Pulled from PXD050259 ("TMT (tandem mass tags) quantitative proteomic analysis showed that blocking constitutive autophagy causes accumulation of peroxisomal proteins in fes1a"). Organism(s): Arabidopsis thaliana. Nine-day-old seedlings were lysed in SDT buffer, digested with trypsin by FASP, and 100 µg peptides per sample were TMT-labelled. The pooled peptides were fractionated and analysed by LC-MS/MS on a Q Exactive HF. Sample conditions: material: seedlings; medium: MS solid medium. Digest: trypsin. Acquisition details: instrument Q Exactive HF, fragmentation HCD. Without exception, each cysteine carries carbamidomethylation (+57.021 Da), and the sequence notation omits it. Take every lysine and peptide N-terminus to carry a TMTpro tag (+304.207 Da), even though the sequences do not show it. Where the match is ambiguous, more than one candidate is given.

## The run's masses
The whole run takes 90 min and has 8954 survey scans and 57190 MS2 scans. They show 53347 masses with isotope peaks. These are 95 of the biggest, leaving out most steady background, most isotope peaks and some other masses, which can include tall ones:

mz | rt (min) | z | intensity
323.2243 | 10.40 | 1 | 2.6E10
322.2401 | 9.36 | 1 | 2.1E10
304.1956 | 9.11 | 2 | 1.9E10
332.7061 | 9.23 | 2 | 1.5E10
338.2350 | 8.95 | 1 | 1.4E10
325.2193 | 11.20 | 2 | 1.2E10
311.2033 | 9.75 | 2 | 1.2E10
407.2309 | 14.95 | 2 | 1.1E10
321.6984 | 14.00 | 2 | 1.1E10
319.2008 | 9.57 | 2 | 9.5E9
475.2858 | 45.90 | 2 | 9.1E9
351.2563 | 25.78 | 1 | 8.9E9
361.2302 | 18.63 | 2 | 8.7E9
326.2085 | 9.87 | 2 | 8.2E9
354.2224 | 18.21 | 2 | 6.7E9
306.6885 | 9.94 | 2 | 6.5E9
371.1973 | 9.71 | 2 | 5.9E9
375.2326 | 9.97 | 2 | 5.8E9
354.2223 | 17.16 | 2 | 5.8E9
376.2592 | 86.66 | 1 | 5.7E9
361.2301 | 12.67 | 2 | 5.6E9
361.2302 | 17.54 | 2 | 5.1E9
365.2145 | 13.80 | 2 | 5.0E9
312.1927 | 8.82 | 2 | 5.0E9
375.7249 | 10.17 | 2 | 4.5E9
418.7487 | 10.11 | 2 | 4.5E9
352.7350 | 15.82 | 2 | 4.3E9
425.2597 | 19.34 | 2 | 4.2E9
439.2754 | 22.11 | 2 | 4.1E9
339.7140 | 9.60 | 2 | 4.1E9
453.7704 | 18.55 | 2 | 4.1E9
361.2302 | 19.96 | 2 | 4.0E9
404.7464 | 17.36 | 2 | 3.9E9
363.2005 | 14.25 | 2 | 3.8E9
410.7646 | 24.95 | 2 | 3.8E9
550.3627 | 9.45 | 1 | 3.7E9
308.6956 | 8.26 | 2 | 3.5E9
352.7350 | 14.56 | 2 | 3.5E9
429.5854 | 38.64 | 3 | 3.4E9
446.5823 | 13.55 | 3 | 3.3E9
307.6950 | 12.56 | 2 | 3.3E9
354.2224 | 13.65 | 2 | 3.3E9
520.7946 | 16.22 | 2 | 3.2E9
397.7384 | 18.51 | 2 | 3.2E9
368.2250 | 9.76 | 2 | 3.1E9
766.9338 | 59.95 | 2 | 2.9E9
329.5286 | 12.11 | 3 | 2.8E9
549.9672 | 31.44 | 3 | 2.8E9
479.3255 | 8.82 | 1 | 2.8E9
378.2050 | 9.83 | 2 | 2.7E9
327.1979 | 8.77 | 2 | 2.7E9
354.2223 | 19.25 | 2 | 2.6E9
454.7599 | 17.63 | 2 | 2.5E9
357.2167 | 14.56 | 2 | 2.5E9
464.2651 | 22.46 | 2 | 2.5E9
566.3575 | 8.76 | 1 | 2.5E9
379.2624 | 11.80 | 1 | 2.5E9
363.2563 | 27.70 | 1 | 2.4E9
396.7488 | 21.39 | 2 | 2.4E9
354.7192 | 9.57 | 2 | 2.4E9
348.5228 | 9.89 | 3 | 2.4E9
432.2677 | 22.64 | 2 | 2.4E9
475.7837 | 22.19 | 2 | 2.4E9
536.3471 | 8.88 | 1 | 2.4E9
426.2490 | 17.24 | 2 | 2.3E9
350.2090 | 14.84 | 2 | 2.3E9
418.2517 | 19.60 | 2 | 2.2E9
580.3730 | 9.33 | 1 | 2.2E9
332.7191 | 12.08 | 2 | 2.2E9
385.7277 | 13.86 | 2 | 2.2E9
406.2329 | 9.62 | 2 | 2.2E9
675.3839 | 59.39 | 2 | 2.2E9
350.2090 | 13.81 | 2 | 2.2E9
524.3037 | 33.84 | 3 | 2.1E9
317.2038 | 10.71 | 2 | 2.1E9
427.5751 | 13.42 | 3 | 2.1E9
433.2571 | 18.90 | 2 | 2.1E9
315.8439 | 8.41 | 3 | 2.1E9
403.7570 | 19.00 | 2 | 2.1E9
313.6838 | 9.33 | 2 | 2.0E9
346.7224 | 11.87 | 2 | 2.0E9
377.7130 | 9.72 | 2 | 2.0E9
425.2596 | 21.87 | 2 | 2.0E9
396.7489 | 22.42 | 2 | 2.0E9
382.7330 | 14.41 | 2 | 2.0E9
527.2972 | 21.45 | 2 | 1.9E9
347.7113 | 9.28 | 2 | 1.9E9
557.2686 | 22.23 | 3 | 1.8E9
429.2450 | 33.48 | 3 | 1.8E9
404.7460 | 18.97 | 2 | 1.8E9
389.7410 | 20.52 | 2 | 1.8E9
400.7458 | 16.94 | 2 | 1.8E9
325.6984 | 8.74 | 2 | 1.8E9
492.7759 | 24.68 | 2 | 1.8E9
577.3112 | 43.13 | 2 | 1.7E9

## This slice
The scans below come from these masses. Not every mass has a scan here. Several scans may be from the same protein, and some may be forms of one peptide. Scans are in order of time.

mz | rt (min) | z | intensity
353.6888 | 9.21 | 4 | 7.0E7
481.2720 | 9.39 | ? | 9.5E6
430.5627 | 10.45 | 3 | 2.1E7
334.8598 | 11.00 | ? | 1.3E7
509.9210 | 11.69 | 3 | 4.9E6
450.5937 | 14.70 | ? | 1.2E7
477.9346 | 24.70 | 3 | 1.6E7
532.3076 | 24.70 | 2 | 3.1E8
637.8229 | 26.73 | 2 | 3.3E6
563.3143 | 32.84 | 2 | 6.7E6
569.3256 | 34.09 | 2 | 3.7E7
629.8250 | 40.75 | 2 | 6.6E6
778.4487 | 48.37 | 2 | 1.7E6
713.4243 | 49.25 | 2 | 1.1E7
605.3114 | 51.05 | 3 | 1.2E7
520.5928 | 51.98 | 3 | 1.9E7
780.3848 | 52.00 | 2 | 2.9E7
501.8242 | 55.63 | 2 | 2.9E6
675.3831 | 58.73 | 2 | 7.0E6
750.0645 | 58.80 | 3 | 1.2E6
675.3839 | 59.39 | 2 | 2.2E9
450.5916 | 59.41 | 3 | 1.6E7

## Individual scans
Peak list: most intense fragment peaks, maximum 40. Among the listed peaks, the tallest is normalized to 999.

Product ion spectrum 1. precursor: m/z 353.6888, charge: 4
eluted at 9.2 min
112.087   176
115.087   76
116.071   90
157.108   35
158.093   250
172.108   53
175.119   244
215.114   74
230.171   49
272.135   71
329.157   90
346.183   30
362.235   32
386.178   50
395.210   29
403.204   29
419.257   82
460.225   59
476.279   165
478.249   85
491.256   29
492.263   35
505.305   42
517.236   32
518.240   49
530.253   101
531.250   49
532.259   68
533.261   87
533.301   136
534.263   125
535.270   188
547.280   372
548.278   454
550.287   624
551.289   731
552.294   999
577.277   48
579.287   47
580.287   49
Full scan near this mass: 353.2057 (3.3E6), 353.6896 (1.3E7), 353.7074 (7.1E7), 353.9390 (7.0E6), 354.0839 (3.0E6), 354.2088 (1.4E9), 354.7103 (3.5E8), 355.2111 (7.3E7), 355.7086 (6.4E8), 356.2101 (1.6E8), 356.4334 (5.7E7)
Peptide candidates: none found

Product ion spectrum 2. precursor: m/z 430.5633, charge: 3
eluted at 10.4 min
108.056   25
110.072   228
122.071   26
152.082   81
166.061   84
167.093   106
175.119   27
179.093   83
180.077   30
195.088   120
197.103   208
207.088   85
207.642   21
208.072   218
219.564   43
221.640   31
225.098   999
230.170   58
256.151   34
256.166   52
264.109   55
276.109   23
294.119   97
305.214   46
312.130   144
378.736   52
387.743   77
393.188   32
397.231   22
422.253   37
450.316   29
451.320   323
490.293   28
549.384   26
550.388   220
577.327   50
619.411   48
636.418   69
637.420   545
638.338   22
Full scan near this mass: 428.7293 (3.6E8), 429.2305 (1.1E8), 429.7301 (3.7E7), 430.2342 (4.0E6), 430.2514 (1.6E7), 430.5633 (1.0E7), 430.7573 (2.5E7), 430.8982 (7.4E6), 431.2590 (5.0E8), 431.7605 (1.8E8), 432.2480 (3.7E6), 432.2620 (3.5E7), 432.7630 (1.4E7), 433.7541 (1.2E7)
Peptide candidates: not identified

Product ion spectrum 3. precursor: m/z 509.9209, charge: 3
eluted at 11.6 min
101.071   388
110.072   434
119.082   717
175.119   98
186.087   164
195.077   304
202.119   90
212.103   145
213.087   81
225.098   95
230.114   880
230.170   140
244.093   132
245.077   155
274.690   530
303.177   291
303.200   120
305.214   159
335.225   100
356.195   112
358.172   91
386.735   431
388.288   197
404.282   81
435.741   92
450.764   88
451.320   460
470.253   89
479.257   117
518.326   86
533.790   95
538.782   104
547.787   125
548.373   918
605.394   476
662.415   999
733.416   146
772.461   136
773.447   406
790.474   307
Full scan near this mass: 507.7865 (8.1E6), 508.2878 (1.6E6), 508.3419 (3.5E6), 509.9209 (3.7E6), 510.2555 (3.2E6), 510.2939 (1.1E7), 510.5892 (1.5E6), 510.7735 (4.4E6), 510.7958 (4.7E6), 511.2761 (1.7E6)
Peptide candidates: {"VGGTNHSHATQD": 0.80, "another sequence or form": 0.20}
Protein: Catalase-2 (CAT2, P25819), if the peptide is right
Peaks accounted for:
| m/z | ion |
|---|---|
| 110.072 | imm. H |
| 101.071 | imm. Q |
| 305.214 | tag ion |
| 245.077 | y(2)-NH3 |
| 733.416 | b(5) |
| 244.093 | y(2)-H2O |
| 547.787 | b(8)++ |
| 479.257 | b(7)++ |
| 538.782 | b(8)-H2O++ |
| 435.741 | b(6)++ |
| 470.253 | b(7)-H2O++ |
| 518.326 | b(3) |
| 404.282 | b(1) |

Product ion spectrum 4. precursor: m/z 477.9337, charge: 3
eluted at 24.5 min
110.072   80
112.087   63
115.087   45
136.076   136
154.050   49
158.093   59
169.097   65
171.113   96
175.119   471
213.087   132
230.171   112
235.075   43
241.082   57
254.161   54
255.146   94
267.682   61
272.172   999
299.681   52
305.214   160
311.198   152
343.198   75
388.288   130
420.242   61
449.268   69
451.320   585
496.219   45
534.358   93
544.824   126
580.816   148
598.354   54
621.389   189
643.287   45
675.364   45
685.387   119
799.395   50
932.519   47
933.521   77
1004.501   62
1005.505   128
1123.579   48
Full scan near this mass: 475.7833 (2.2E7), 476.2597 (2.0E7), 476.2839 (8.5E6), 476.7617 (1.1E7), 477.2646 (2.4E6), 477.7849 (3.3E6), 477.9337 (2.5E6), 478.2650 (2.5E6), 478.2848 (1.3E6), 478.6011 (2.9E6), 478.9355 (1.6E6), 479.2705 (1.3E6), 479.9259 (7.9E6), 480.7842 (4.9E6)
Peptide candidates: {"GSPETLRDPR": 0.90}
Protein: Catalase-2 (CAT2, P25819) (or a close relative)
Peaks accounted for:
| m/z | ion |
|---|---|
| 272.172 | y(2) |
| 175.119 | y(1) |
| 305.214 | tag ion |
| 580.816 | b(8)++ |
| 255.146 | y(2)-NH3 |
| 449.268 | b(2) |
| 112.087 | imm. R-NH3 |
| 158.093 | y(1)-NH3 |
| 254.161 | y(2)-H2O |
| 675.364 | b(4) |

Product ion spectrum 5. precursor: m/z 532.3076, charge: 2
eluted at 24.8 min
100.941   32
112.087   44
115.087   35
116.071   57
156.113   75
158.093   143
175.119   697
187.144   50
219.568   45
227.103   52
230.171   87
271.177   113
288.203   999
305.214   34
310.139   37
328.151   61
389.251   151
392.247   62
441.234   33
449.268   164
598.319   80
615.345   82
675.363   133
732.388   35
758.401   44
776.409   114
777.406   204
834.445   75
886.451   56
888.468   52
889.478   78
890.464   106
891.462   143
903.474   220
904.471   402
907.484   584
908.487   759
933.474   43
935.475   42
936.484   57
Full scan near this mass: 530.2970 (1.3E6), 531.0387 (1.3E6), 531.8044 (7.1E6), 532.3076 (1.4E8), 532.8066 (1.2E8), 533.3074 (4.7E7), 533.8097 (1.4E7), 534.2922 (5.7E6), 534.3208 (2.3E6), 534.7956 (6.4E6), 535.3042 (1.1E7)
Compared with scan 4, the neutral mass is about 368.18 Da lighter. Recurring here: scan 4's b(2), b(4) and y(1).
Peptide candidates: {"GSPETLR": 0.95}
Protein: Catalase-2 (CAT2, P25819) (or a close relative)
Peaks accounted for:
| m/z | ion |
|---|---|
| 288.203 | y(2) |
| 175.119 | y(1) |
| 449.268 | b(2) |
| 389.251 | y(3) |
| 158.093 | y(1)-NH3 |
| 675.363 | b(4) |
| 776.409 | b(5) |
| 271.177 | y(2)-NH3 |
| 615.345 | y(5) |
| 598.319 | y(5)-NH3 |
| 328.151 | PET internal |
| 227.103 | PE internal |
| 758.401 | b(5)-H2O |
| 112.087 | imm. R-NH3 |
| 310.139 | PET-H2O internal |
| 305.214 | tag ion |
| 441.234 | PETL internal |

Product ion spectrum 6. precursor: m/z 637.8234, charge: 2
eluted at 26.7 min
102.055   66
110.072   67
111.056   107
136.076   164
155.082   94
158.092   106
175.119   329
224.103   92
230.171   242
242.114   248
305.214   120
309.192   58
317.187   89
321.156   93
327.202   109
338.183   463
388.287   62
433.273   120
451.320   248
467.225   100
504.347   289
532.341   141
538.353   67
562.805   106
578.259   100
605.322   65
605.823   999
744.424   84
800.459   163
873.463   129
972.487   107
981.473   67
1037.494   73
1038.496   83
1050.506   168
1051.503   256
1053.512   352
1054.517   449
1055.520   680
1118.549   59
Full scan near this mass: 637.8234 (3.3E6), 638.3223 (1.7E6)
Peptide candidates: {"GAVM(ox)EEYR": 0.99}
Protein: Zinc protease PQQL-like (At5g56730, Q9FJT9)
Peaks accounted for:
| m/z | ion |
|---|---|
| 605.823 | prec-CH4SO++ |
| 338.183 | y(2) |
| 175.119 | y(1) |
| 504.347 | a(3) |
| 136.076 | imm. Y |
| 532.341 | b(3) |
| 873.463 | b(6)-CH4SO |
| 305.214 | tag ion |
| 433.273 | b(2) |
| 158.092 | y(1)-NH3 |
| 467.225 | y(3) |
| 578.259 | y(4)-H2O |
| 321.156 | y(2)-NH3 |
| 744.424 | b(5)-CH4SO |
| 102.055 | imm. E |

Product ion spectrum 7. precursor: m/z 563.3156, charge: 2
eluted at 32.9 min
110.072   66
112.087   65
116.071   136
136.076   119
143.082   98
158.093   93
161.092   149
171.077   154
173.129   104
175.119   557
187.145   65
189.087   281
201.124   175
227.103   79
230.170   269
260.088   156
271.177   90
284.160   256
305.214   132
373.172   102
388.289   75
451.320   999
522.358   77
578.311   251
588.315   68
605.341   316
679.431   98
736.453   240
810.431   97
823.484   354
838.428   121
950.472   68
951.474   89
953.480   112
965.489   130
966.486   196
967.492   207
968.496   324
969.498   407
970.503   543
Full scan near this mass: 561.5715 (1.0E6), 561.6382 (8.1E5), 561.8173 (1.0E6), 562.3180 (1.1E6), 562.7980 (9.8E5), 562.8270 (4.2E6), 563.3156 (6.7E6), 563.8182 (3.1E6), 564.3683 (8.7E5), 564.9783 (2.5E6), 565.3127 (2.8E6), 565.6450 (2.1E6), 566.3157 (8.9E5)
Peptide candidates: {"SEGPYIR": 0.98}
Protein: Zinc protease PQQL-like (At5g56730, Q9FJT9)
Peaks accounted for:
| m/z | ion |
|---|---|
| 175.119 | y(1) |
| 605.341 | y(5) |
| 578.311 | b(3) |
| 305.214 | tag ion |
| 838.428 | b(5) |
| 136.076 | imm. Y |
| 810.431 | a(5) |
| 158.093 | y(1)-NH3 |
| 271.177 | y(2)-NH3 |
| 588.315 | y(5)-NH3 |
| 112.087 | imm. R-NH3 |

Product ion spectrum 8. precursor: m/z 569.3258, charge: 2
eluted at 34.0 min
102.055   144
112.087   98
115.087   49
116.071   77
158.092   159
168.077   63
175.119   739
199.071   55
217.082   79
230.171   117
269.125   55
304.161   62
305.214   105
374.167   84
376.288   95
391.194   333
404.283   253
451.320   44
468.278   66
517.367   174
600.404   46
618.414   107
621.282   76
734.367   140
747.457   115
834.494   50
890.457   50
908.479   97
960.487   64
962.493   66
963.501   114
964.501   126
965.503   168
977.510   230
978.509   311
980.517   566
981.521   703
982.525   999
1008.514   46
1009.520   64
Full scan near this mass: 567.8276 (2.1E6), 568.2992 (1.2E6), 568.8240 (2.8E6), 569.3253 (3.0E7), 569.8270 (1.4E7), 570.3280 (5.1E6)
Peptide candidates: {"VLTESER": 0.99}
Protein: Phosphoglucan phosphatase LSF1, chloroplastic (LSF1, F4J117)
Peaks accounted for:
| m/z | ion |
|---|---|
| 175.119 | y(1) |
| 391.194 | y(3) |
| 404.283 | b(1) |
| 517.367 | b(2) |
| 158.092 | y(1)-NH3 |
| 102.055 | imm. E |
| 734.367 | y(6) |
| 747.457 | b(4) |
| 618.414 | b(3) |
| 305.214 | tag ion |
| 112.087 | imm. R-NH3 |
| 376.288 | a(1) |
| 374.167 | y(3)-NH3 |
| 621.282 | y(5) |
| 304.161 | y(2) |
| 834.494 | b(5) |
| 600.404 | b(3)-H2O |

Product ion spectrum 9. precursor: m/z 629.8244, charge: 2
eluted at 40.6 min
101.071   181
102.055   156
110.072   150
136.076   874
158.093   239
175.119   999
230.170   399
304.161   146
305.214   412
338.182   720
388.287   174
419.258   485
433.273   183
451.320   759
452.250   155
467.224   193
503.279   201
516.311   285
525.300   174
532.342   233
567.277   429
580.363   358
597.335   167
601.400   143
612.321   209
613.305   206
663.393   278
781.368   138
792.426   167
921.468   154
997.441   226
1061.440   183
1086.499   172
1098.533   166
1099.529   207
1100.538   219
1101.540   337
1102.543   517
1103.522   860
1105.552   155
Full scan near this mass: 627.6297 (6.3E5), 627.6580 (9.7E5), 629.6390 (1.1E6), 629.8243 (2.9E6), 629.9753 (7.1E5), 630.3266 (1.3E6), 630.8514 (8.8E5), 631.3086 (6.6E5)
Compared with scan 6, the neutral mass is about 16.00 Da lighter. The peaks in common include scan 6's b(2), b(3), y(1), y(2) and y(3).
Peptide candidates: {"GAVMEEYR": 0.99}
Protein: Zinc protease PQQL-like (At5g56730, Q9FJT9)
Peaks accounted for:
| m/z | ion |
|---|---|
| 175.119 | y(1) |
| 136.076 | imm. Y |
| 338.182 | y(2) |
| 305.214 | tag ion |
| 158.093 | y(1)-NH3 |
| 532.342 | b(3) |
| 467.224 | y(3) |
| 433.273 | b(2) |
| 792.426 | b(5) |
| 102.055 | imm. E |
| 921.468 | b(6) |

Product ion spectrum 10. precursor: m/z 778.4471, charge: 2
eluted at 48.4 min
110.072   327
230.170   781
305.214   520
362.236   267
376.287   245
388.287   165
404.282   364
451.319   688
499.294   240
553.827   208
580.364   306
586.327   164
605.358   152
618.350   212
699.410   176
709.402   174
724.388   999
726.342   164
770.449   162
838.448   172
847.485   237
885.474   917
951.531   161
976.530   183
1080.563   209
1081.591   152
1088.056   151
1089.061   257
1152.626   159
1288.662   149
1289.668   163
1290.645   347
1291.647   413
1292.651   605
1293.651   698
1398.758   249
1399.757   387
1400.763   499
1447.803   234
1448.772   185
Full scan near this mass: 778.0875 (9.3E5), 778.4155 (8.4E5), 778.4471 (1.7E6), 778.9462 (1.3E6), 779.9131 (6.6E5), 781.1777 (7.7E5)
Peptide candidates: {"VNSLEEEK": 0.99}
Protein: Zinc protease PQQL-like (At5g56730, Q9FJT9)
Peaks accounted for:
| m/z | ion |
|---|---|
| 451.319 | y(1) |
| 305.214 | tag ion |
| 404.282 | b(1) |
| 580.364 | y(2) |
| 376.287 | a(1) |
| 847.485 | b(5) |
| 976.530 | b(6) |
| 709.402 | y(3) |
| 838.448 | y(4) |
| 951.531 | y(5) |
| 605.358 | b(3) |
Probable second peptide in the scan: GHSLADPDELRDAAEK (3+, m/z 778.09): b(2) 499.294, b(3) 586.327, b(4) 699.410, b(5) 770.449, b(6) 885.474

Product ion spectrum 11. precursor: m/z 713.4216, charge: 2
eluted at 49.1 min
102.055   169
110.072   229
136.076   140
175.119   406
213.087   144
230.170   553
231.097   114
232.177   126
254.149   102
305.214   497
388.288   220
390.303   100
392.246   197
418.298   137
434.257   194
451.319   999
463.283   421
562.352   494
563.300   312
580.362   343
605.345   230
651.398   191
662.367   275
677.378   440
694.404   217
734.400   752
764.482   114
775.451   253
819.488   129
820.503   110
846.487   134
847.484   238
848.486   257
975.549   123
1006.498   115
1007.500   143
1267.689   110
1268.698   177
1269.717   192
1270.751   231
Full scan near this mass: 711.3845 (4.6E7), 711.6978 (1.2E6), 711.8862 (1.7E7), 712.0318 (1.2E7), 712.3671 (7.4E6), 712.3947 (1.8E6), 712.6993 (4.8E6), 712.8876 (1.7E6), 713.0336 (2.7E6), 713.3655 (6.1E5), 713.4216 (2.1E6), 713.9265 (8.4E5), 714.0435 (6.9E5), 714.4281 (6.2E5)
Peptide candidates: {"EEVLAEK": 0.90}
Protein: Eukaryotic translation initiation factor 4B3 (EIF4B3, Q9SZP8)
Peaks accounted for:
| m/z | ion |
|---|---|
| 451.319 | y(1) |
| 305.214 | tag ion |
| 562.352 | y(2)-H2O |
| 580.362 | y(2) |
| 563.300 | b(2) |
| 662.367 | b(3) |
| 775.451 | b(4) |
| 434.257 | b(1) |
| 651.398 | y(3) |
| 102.055 | imm. E |
| 846.487 | b(5) |
| 764.482 | y(4) |
Probable second peptide in the scan: SAVDGLTEM(ox)SENEK (3+, m/z 712.03): b(2) 463.283, b(4) 677.378, y(3) 694.404, b(5) 734.400, b(6) 847.484

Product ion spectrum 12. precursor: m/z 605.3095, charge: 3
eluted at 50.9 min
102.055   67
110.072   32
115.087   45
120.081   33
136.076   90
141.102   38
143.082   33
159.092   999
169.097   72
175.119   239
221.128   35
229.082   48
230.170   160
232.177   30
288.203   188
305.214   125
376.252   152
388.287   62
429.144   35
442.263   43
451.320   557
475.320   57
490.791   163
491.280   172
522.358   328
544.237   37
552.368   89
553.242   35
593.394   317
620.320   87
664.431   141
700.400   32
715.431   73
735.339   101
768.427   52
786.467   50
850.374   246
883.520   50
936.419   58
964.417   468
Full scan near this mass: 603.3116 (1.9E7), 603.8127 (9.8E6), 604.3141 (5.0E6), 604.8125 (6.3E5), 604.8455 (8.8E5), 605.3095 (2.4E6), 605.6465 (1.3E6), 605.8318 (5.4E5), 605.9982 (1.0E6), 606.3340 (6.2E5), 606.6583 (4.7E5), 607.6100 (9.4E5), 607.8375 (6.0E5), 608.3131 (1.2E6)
Peptide candidates: {"ADEDDNWAAAK": 0.99}
Protein: Eukaryotic translation initiation factor 4B3 (EIF4B3, Q9SZP8)
Peaks accounted for:
| m/z | ion |
|---|---|
| 159.092 | imm. W |
| 451.320 | y(1) |
| 964.417 | b(6) |
| 522.358 | y(2) |
| 593.394 | y(3) |
| 850.374 | b(5) |
| 491.280 | b(2) |
| 376.252 | b(1) |
| 664.431 | y(4) |
| 305.214 | tag ion |
| 620.320 | b(3) |
| 102.055 | imm. E |
| 936.419 | a(6) |
| 115.087 | AA-CO internal |
| 143.082 | AA internal |

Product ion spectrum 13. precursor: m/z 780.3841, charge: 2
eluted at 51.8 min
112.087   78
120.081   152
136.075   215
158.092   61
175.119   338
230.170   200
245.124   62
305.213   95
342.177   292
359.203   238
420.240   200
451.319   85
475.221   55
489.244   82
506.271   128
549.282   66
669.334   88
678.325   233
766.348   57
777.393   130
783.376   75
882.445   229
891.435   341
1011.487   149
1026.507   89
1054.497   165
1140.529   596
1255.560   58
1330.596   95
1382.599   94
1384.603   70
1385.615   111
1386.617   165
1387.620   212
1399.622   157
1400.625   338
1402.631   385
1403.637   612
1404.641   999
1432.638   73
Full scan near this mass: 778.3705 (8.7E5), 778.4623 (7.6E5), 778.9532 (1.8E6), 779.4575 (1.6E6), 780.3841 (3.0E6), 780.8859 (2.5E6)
Peptide candidates: {"DEEVNYFPSR": 0.99}
Protein: Catalase-2 (CAT2, P25819) (or a close relative)
Peaks accounted for:
| m/z | ion |
|---|---|
| 1140.529 | y(9) |
| 891.435 | b(5) |
| 175.119 | y(1) |
| 342.177 | y(3)-NH3 |
| 359.203 | y(3) |
| 678.325 | b(3) |
| 882.445 | y(7) |
| 136.075 | imm. Y |
| 420.240 | b(1) |
| 1054.497 | b(6) |
| 120.081 | imm. F |
| 1011.487 | y(8) |
| 777.393 | b(4) |
| 506.271 | y(4) |
| 305.213 | tag ion |
| 1026.507 | a(6) |
| 669.334 | y(5) |
| 489.244 | y(4)-NH3 |
| 112.087 | imm. R-NH3 |
| 783.376 | y(6) |
| 549.282 | b(2) |
| 245.124 | y(2)-NH3 |
| 158.092 | y(1)-NH3 |
| 766.348 | y(6)-NH3 |

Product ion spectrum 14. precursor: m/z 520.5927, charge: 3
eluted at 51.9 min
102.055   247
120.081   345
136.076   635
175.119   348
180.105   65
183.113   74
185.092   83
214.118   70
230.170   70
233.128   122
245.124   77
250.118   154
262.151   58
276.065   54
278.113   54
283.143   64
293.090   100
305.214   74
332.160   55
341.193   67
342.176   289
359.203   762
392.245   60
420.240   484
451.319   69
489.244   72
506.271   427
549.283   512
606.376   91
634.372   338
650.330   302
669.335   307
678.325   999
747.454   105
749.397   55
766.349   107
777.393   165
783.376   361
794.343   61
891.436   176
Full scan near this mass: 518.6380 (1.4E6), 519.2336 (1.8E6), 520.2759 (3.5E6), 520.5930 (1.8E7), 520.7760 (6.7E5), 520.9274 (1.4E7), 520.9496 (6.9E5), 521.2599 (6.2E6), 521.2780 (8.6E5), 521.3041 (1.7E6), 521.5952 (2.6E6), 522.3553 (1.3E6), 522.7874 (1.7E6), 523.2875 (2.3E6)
Same neutral mass as scan 13, in a different charge state and at about the same time. The peaks in common include that scan's b(3), b(4), b(5), y(1), y(3), y(4), y(5) and y(6).
Peptide candidates: {"DEEVNYFPSR": 0.99}
Protein: Catalase-2 (CAT2, P25819) (or a close relative)
Peaks accounted for:
| m/z | ion |
|---|---|
| 678.325 | b(3) |
| 359.203 | y(3) |
| 136.076 | imm. Y |
| 549.283 | b(2) |
| 420.240 | b(1) |
| 506.271 | y(4) |
| 783.376 | y(6) |
| 175.119 | y(1) |
| 120.081 | imm. F |
| 669.335 | y(5) |
| 650.330 | a(3) |
| 342.176 | y(3)-NH3 |
| 102.055 | imm. E |
| 891.436 | b(5) |
| 777.393 | b(4) |
| 250.118 | NY-CO internal |
| 766.349 | y(6)-NH3 |
| 185.092 | PS internal |
| 245.124 | y(2)-NH3 |
| 305.214 | tag ion |
| 489.244 | y(4)-NH3 |
| 214.118 | VN internal |
| 341.193 | y(3)-H2O |
| 180.105 | y(3)++ |
| 392.245 | a(1) |
| 262.151 | y(2) |
| 332.160 | FPS internal |
| 749.397 | a(4) |
| 278.113 | NY internal |

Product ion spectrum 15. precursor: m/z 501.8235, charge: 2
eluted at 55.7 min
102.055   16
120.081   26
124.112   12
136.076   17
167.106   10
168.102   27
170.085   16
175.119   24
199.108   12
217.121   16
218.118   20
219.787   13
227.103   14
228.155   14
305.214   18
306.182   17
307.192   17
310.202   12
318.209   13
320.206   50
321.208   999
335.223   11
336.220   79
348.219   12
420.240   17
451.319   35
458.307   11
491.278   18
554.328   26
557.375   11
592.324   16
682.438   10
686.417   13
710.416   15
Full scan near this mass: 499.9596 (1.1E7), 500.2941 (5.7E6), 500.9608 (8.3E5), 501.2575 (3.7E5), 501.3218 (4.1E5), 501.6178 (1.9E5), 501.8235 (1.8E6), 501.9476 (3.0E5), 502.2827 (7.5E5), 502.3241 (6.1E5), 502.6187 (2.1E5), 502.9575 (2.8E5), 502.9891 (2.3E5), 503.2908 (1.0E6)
Peptide candidates: no reliable match

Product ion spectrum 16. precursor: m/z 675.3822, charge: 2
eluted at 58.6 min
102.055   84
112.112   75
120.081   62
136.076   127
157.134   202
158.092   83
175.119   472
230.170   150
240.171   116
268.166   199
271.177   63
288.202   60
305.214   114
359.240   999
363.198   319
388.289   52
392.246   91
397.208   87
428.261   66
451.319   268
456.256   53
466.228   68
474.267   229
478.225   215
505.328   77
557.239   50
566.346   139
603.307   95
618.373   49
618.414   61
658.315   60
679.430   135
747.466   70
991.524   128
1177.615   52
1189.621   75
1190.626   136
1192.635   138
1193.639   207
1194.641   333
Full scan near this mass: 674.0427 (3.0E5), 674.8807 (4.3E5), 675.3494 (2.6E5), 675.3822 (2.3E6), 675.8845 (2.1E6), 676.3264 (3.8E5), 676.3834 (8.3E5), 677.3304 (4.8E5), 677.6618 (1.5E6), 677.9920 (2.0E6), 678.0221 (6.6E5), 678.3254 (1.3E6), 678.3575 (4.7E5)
Peptide candidates: {"SLLEEDAIR": 0.99}
Protein: Catalase-2 (CAT2, P25819)
Peaks accounted for:
| m/z | ion |
|---|---|
| 359.240 | y(3) |
| 175.119 | y(1) |
| 474.267 | y(4) |
| 991.524 | b(6) |
| 305.214 | tag ion |
| 603.307 | y(5) |
| 392.246 | b(1) |
| 102.055 | imm. E |
| 158.092 | y(1)-NH3 |
| 505.328 | b(2) |
| 271.177 | y(2)-NH3 |
| 618.414 | b(3) |
| 288.202 | y(2) |
| 456.256 | y(4)-H2O |

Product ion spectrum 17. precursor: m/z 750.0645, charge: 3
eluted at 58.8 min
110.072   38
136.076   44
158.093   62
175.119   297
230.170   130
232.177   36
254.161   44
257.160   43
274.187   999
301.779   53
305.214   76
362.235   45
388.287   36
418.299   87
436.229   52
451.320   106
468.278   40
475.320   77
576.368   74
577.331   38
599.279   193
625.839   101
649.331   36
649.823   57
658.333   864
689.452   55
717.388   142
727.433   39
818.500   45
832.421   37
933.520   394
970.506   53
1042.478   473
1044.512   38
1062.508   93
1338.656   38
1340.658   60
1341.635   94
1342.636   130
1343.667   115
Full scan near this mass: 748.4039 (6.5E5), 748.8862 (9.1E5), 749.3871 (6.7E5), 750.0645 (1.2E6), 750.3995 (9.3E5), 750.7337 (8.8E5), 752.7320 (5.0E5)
Peptide candidates: {"GITLEDPRTEDLSQDVR": 0.99}
Protein: UDP-glucose:glycoprotein glucosyltransferase (UGGT, Q0WL80)
Peaks accounted for:
| m/z | ion |
|---|---|
| 274.187 | y(2) |
| 658.333 | y(11)++ |
| 933.520 | b(6) |
| 175.119 | y(1) |
| 599.279 | PRTED internal |
| 717.388 | y(6) |
| 1062.508 | y(9) |
| 475.320 | b(2) |
| 305.214 | tag ion |
| 576.368 | b(3) |
| 158.093 | y(1)-NH3 |
| 649.823 | y(11)-NH3++ |
| 689.452 | b(4) |
| 362.235 | b(1) |
| 818.500 | b(5) |
| 254.161 | PR internal |
| 257.160 | y(2)-NH3 |
| 832.421 | y(7) |
| 649.331 | y(11)-H2O++ |

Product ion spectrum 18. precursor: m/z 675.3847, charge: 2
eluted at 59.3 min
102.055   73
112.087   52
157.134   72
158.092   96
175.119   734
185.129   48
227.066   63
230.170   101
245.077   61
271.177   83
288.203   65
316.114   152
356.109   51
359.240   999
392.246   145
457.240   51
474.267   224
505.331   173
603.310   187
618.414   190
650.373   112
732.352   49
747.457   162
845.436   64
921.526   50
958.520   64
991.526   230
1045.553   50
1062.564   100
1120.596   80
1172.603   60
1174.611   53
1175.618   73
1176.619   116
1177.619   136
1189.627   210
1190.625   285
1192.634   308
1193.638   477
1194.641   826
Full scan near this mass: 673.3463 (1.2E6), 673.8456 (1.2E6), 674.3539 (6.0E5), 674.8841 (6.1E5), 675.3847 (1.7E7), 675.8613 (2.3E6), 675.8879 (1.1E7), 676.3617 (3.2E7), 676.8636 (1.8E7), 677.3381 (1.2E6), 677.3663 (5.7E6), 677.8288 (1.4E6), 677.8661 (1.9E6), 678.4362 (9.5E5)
Same precursor as scan 16. Recurring here: scan 16's b(2), b(3), b(6), y(1), y(2), y(3), y(4) and y(5).
Peptide candidates: {"SLLEEDAIR": 0.99}
Protein: Catalase-2 (CAT2, P25819)
Peaks accounted for:
| m/z | ion |
|---|---|
| 359.240 | y(3) |
| 175.119 | y(1) |
| 991.526 | b(6) |
| 474.267 | y(4) |
| 618.414 | b(3) |
| 603.310 | y(5) |
| 505.331 | b(2) |
| 747.457 | b(4) |
| 316.114 | EDA internal |
| 392.246 | b(1) |
| 1062.564 | b(7) |
| 158.092 | y(1)-NH3 |
| 271.177 | y(2)-NH3 |
| 102.055 | imm. E |
| 157.134 | AI-CO internal |
| 288.203 | y(2) |
| 958.520 | y(8) |
| 845.436 | y(7) |
| 227.066 | ED-H2O internal |
| 245.077 | ED internal |
| 112.087 | imm. R-NH3 |
| 457.240 | y(4)-NH3 |
| 732.352 | y(6) |
| 185.129 | AI internal |

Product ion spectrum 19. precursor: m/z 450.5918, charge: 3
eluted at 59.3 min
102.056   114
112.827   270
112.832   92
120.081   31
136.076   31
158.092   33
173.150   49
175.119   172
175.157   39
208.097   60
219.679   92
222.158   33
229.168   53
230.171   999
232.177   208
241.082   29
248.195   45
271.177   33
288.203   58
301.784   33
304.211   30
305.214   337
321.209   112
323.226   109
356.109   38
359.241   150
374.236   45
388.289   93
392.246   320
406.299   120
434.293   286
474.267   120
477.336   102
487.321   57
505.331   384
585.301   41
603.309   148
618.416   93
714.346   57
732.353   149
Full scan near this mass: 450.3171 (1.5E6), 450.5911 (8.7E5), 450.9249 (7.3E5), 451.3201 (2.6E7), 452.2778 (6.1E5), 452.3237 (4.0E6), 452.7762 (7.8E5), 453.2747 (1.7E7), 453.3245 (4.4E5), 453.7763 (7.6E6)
The same neutral mass as scan 18, at another charge and at about the same time. Shared peaks include that scan's b(2), b(3), y(1), y(2), y(3), y(4), y(5) and y(6).
Peptide candidates: {"SLLEEDAIR": 0.99}
Protein: Catalase-2 (CAT2, P25819)
Peaks accounted for:
| m/z | ion |
|---|---|
| 505.331 | b(2) |
| 305.214 | tag ion |
| 392.246 | b(1) |
| 175.119 | y(1) |
| 359.241 | y(3) |
| 732.353 | y(6) |
| 603.309 | y(5) |
| 474.267 | y(4) |
| 102.056 | imm. E |
| 477.336 | a(2) |
| 618.416 | b(3) |
| 288.203 | y(2) |
| 487.321 | b(2)-H2O |
| 714.346 | y(6)-H2O |
| 585.301 | y(5)-H2O |
| 158.092 | y(1)-NH3 |
| 271.177 | y(2)-NH3 |

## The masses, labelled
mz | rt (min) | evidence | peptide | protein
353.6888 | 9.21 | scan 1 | no label | -
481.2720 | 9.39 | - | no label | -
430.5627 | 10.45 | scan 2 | no label | -
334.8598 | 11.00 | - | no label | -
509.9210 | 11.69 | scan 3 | VGGTNHSHATQD (uncertain) | CAT2, if the peptide is right
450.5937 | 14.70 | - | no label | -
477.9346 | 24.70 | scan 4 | GSPETLRDPR | CAT2 (or a close relative)
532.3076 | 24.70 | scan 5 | GSPETLR | CAT2 (or a close relative)
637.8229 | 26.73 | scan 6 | GAVM(ox)EEYR | At5g56730
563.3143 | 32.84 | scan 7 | SEGPYIR | At5g56730
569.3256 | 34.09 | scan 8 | VLTESER | LSF1
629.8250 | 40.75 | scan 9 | GAVMEEYR | At5g56730
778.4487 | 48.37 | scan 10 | VNSLEEEK | At5g56730
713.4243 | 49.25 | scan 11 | EEVLAEK | EIF4B3
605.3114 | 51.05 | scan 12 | ADEDDNWAAAK | EIF4B3
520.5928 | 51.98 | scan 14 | DEEVNYFPSR | CAT2 (or a close relative)
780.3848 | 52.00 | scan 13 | DEEVNYFPSR | CAT2 (or a close relative)
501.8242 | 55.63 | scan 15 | no label | -
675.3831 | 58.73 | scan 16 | SLLEEDAIR | CAT2
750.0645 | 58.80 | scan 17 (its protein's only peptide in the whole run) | GITLEDPRTEDLSQDVR | UGGT (rests on one peptide)
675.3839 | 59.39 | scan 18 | SLLEEDAIR | CAT2
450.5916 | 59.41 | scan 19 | SLLEEDAIR | CAT2

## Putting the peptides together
- Scans 4, 5, 13, 14, 16, 18 and 19: 4 peptides of Catalase-2 (CAT2, P25819). These scans cover residues 111-120, 234-242 and 387-396 of its 492 residues. 3 of the peptides could also come from a close relative. Scan 3 may belong here too.
- Scans 6, 7, 9 and 10: 3 peptides of Zinc protease PQQL-like (At5g56730, Q9FJT9). These scans cover residues 167-174, 457-464 and 926-932 of its 956 residues.
- Scans 11 and 12: 2 peptides of Eukaryotic translation initiation factor 4B3 (EIF4B3, Q9SZP8). These scans cover residues 163-173 and 322-328 of its 452 residues.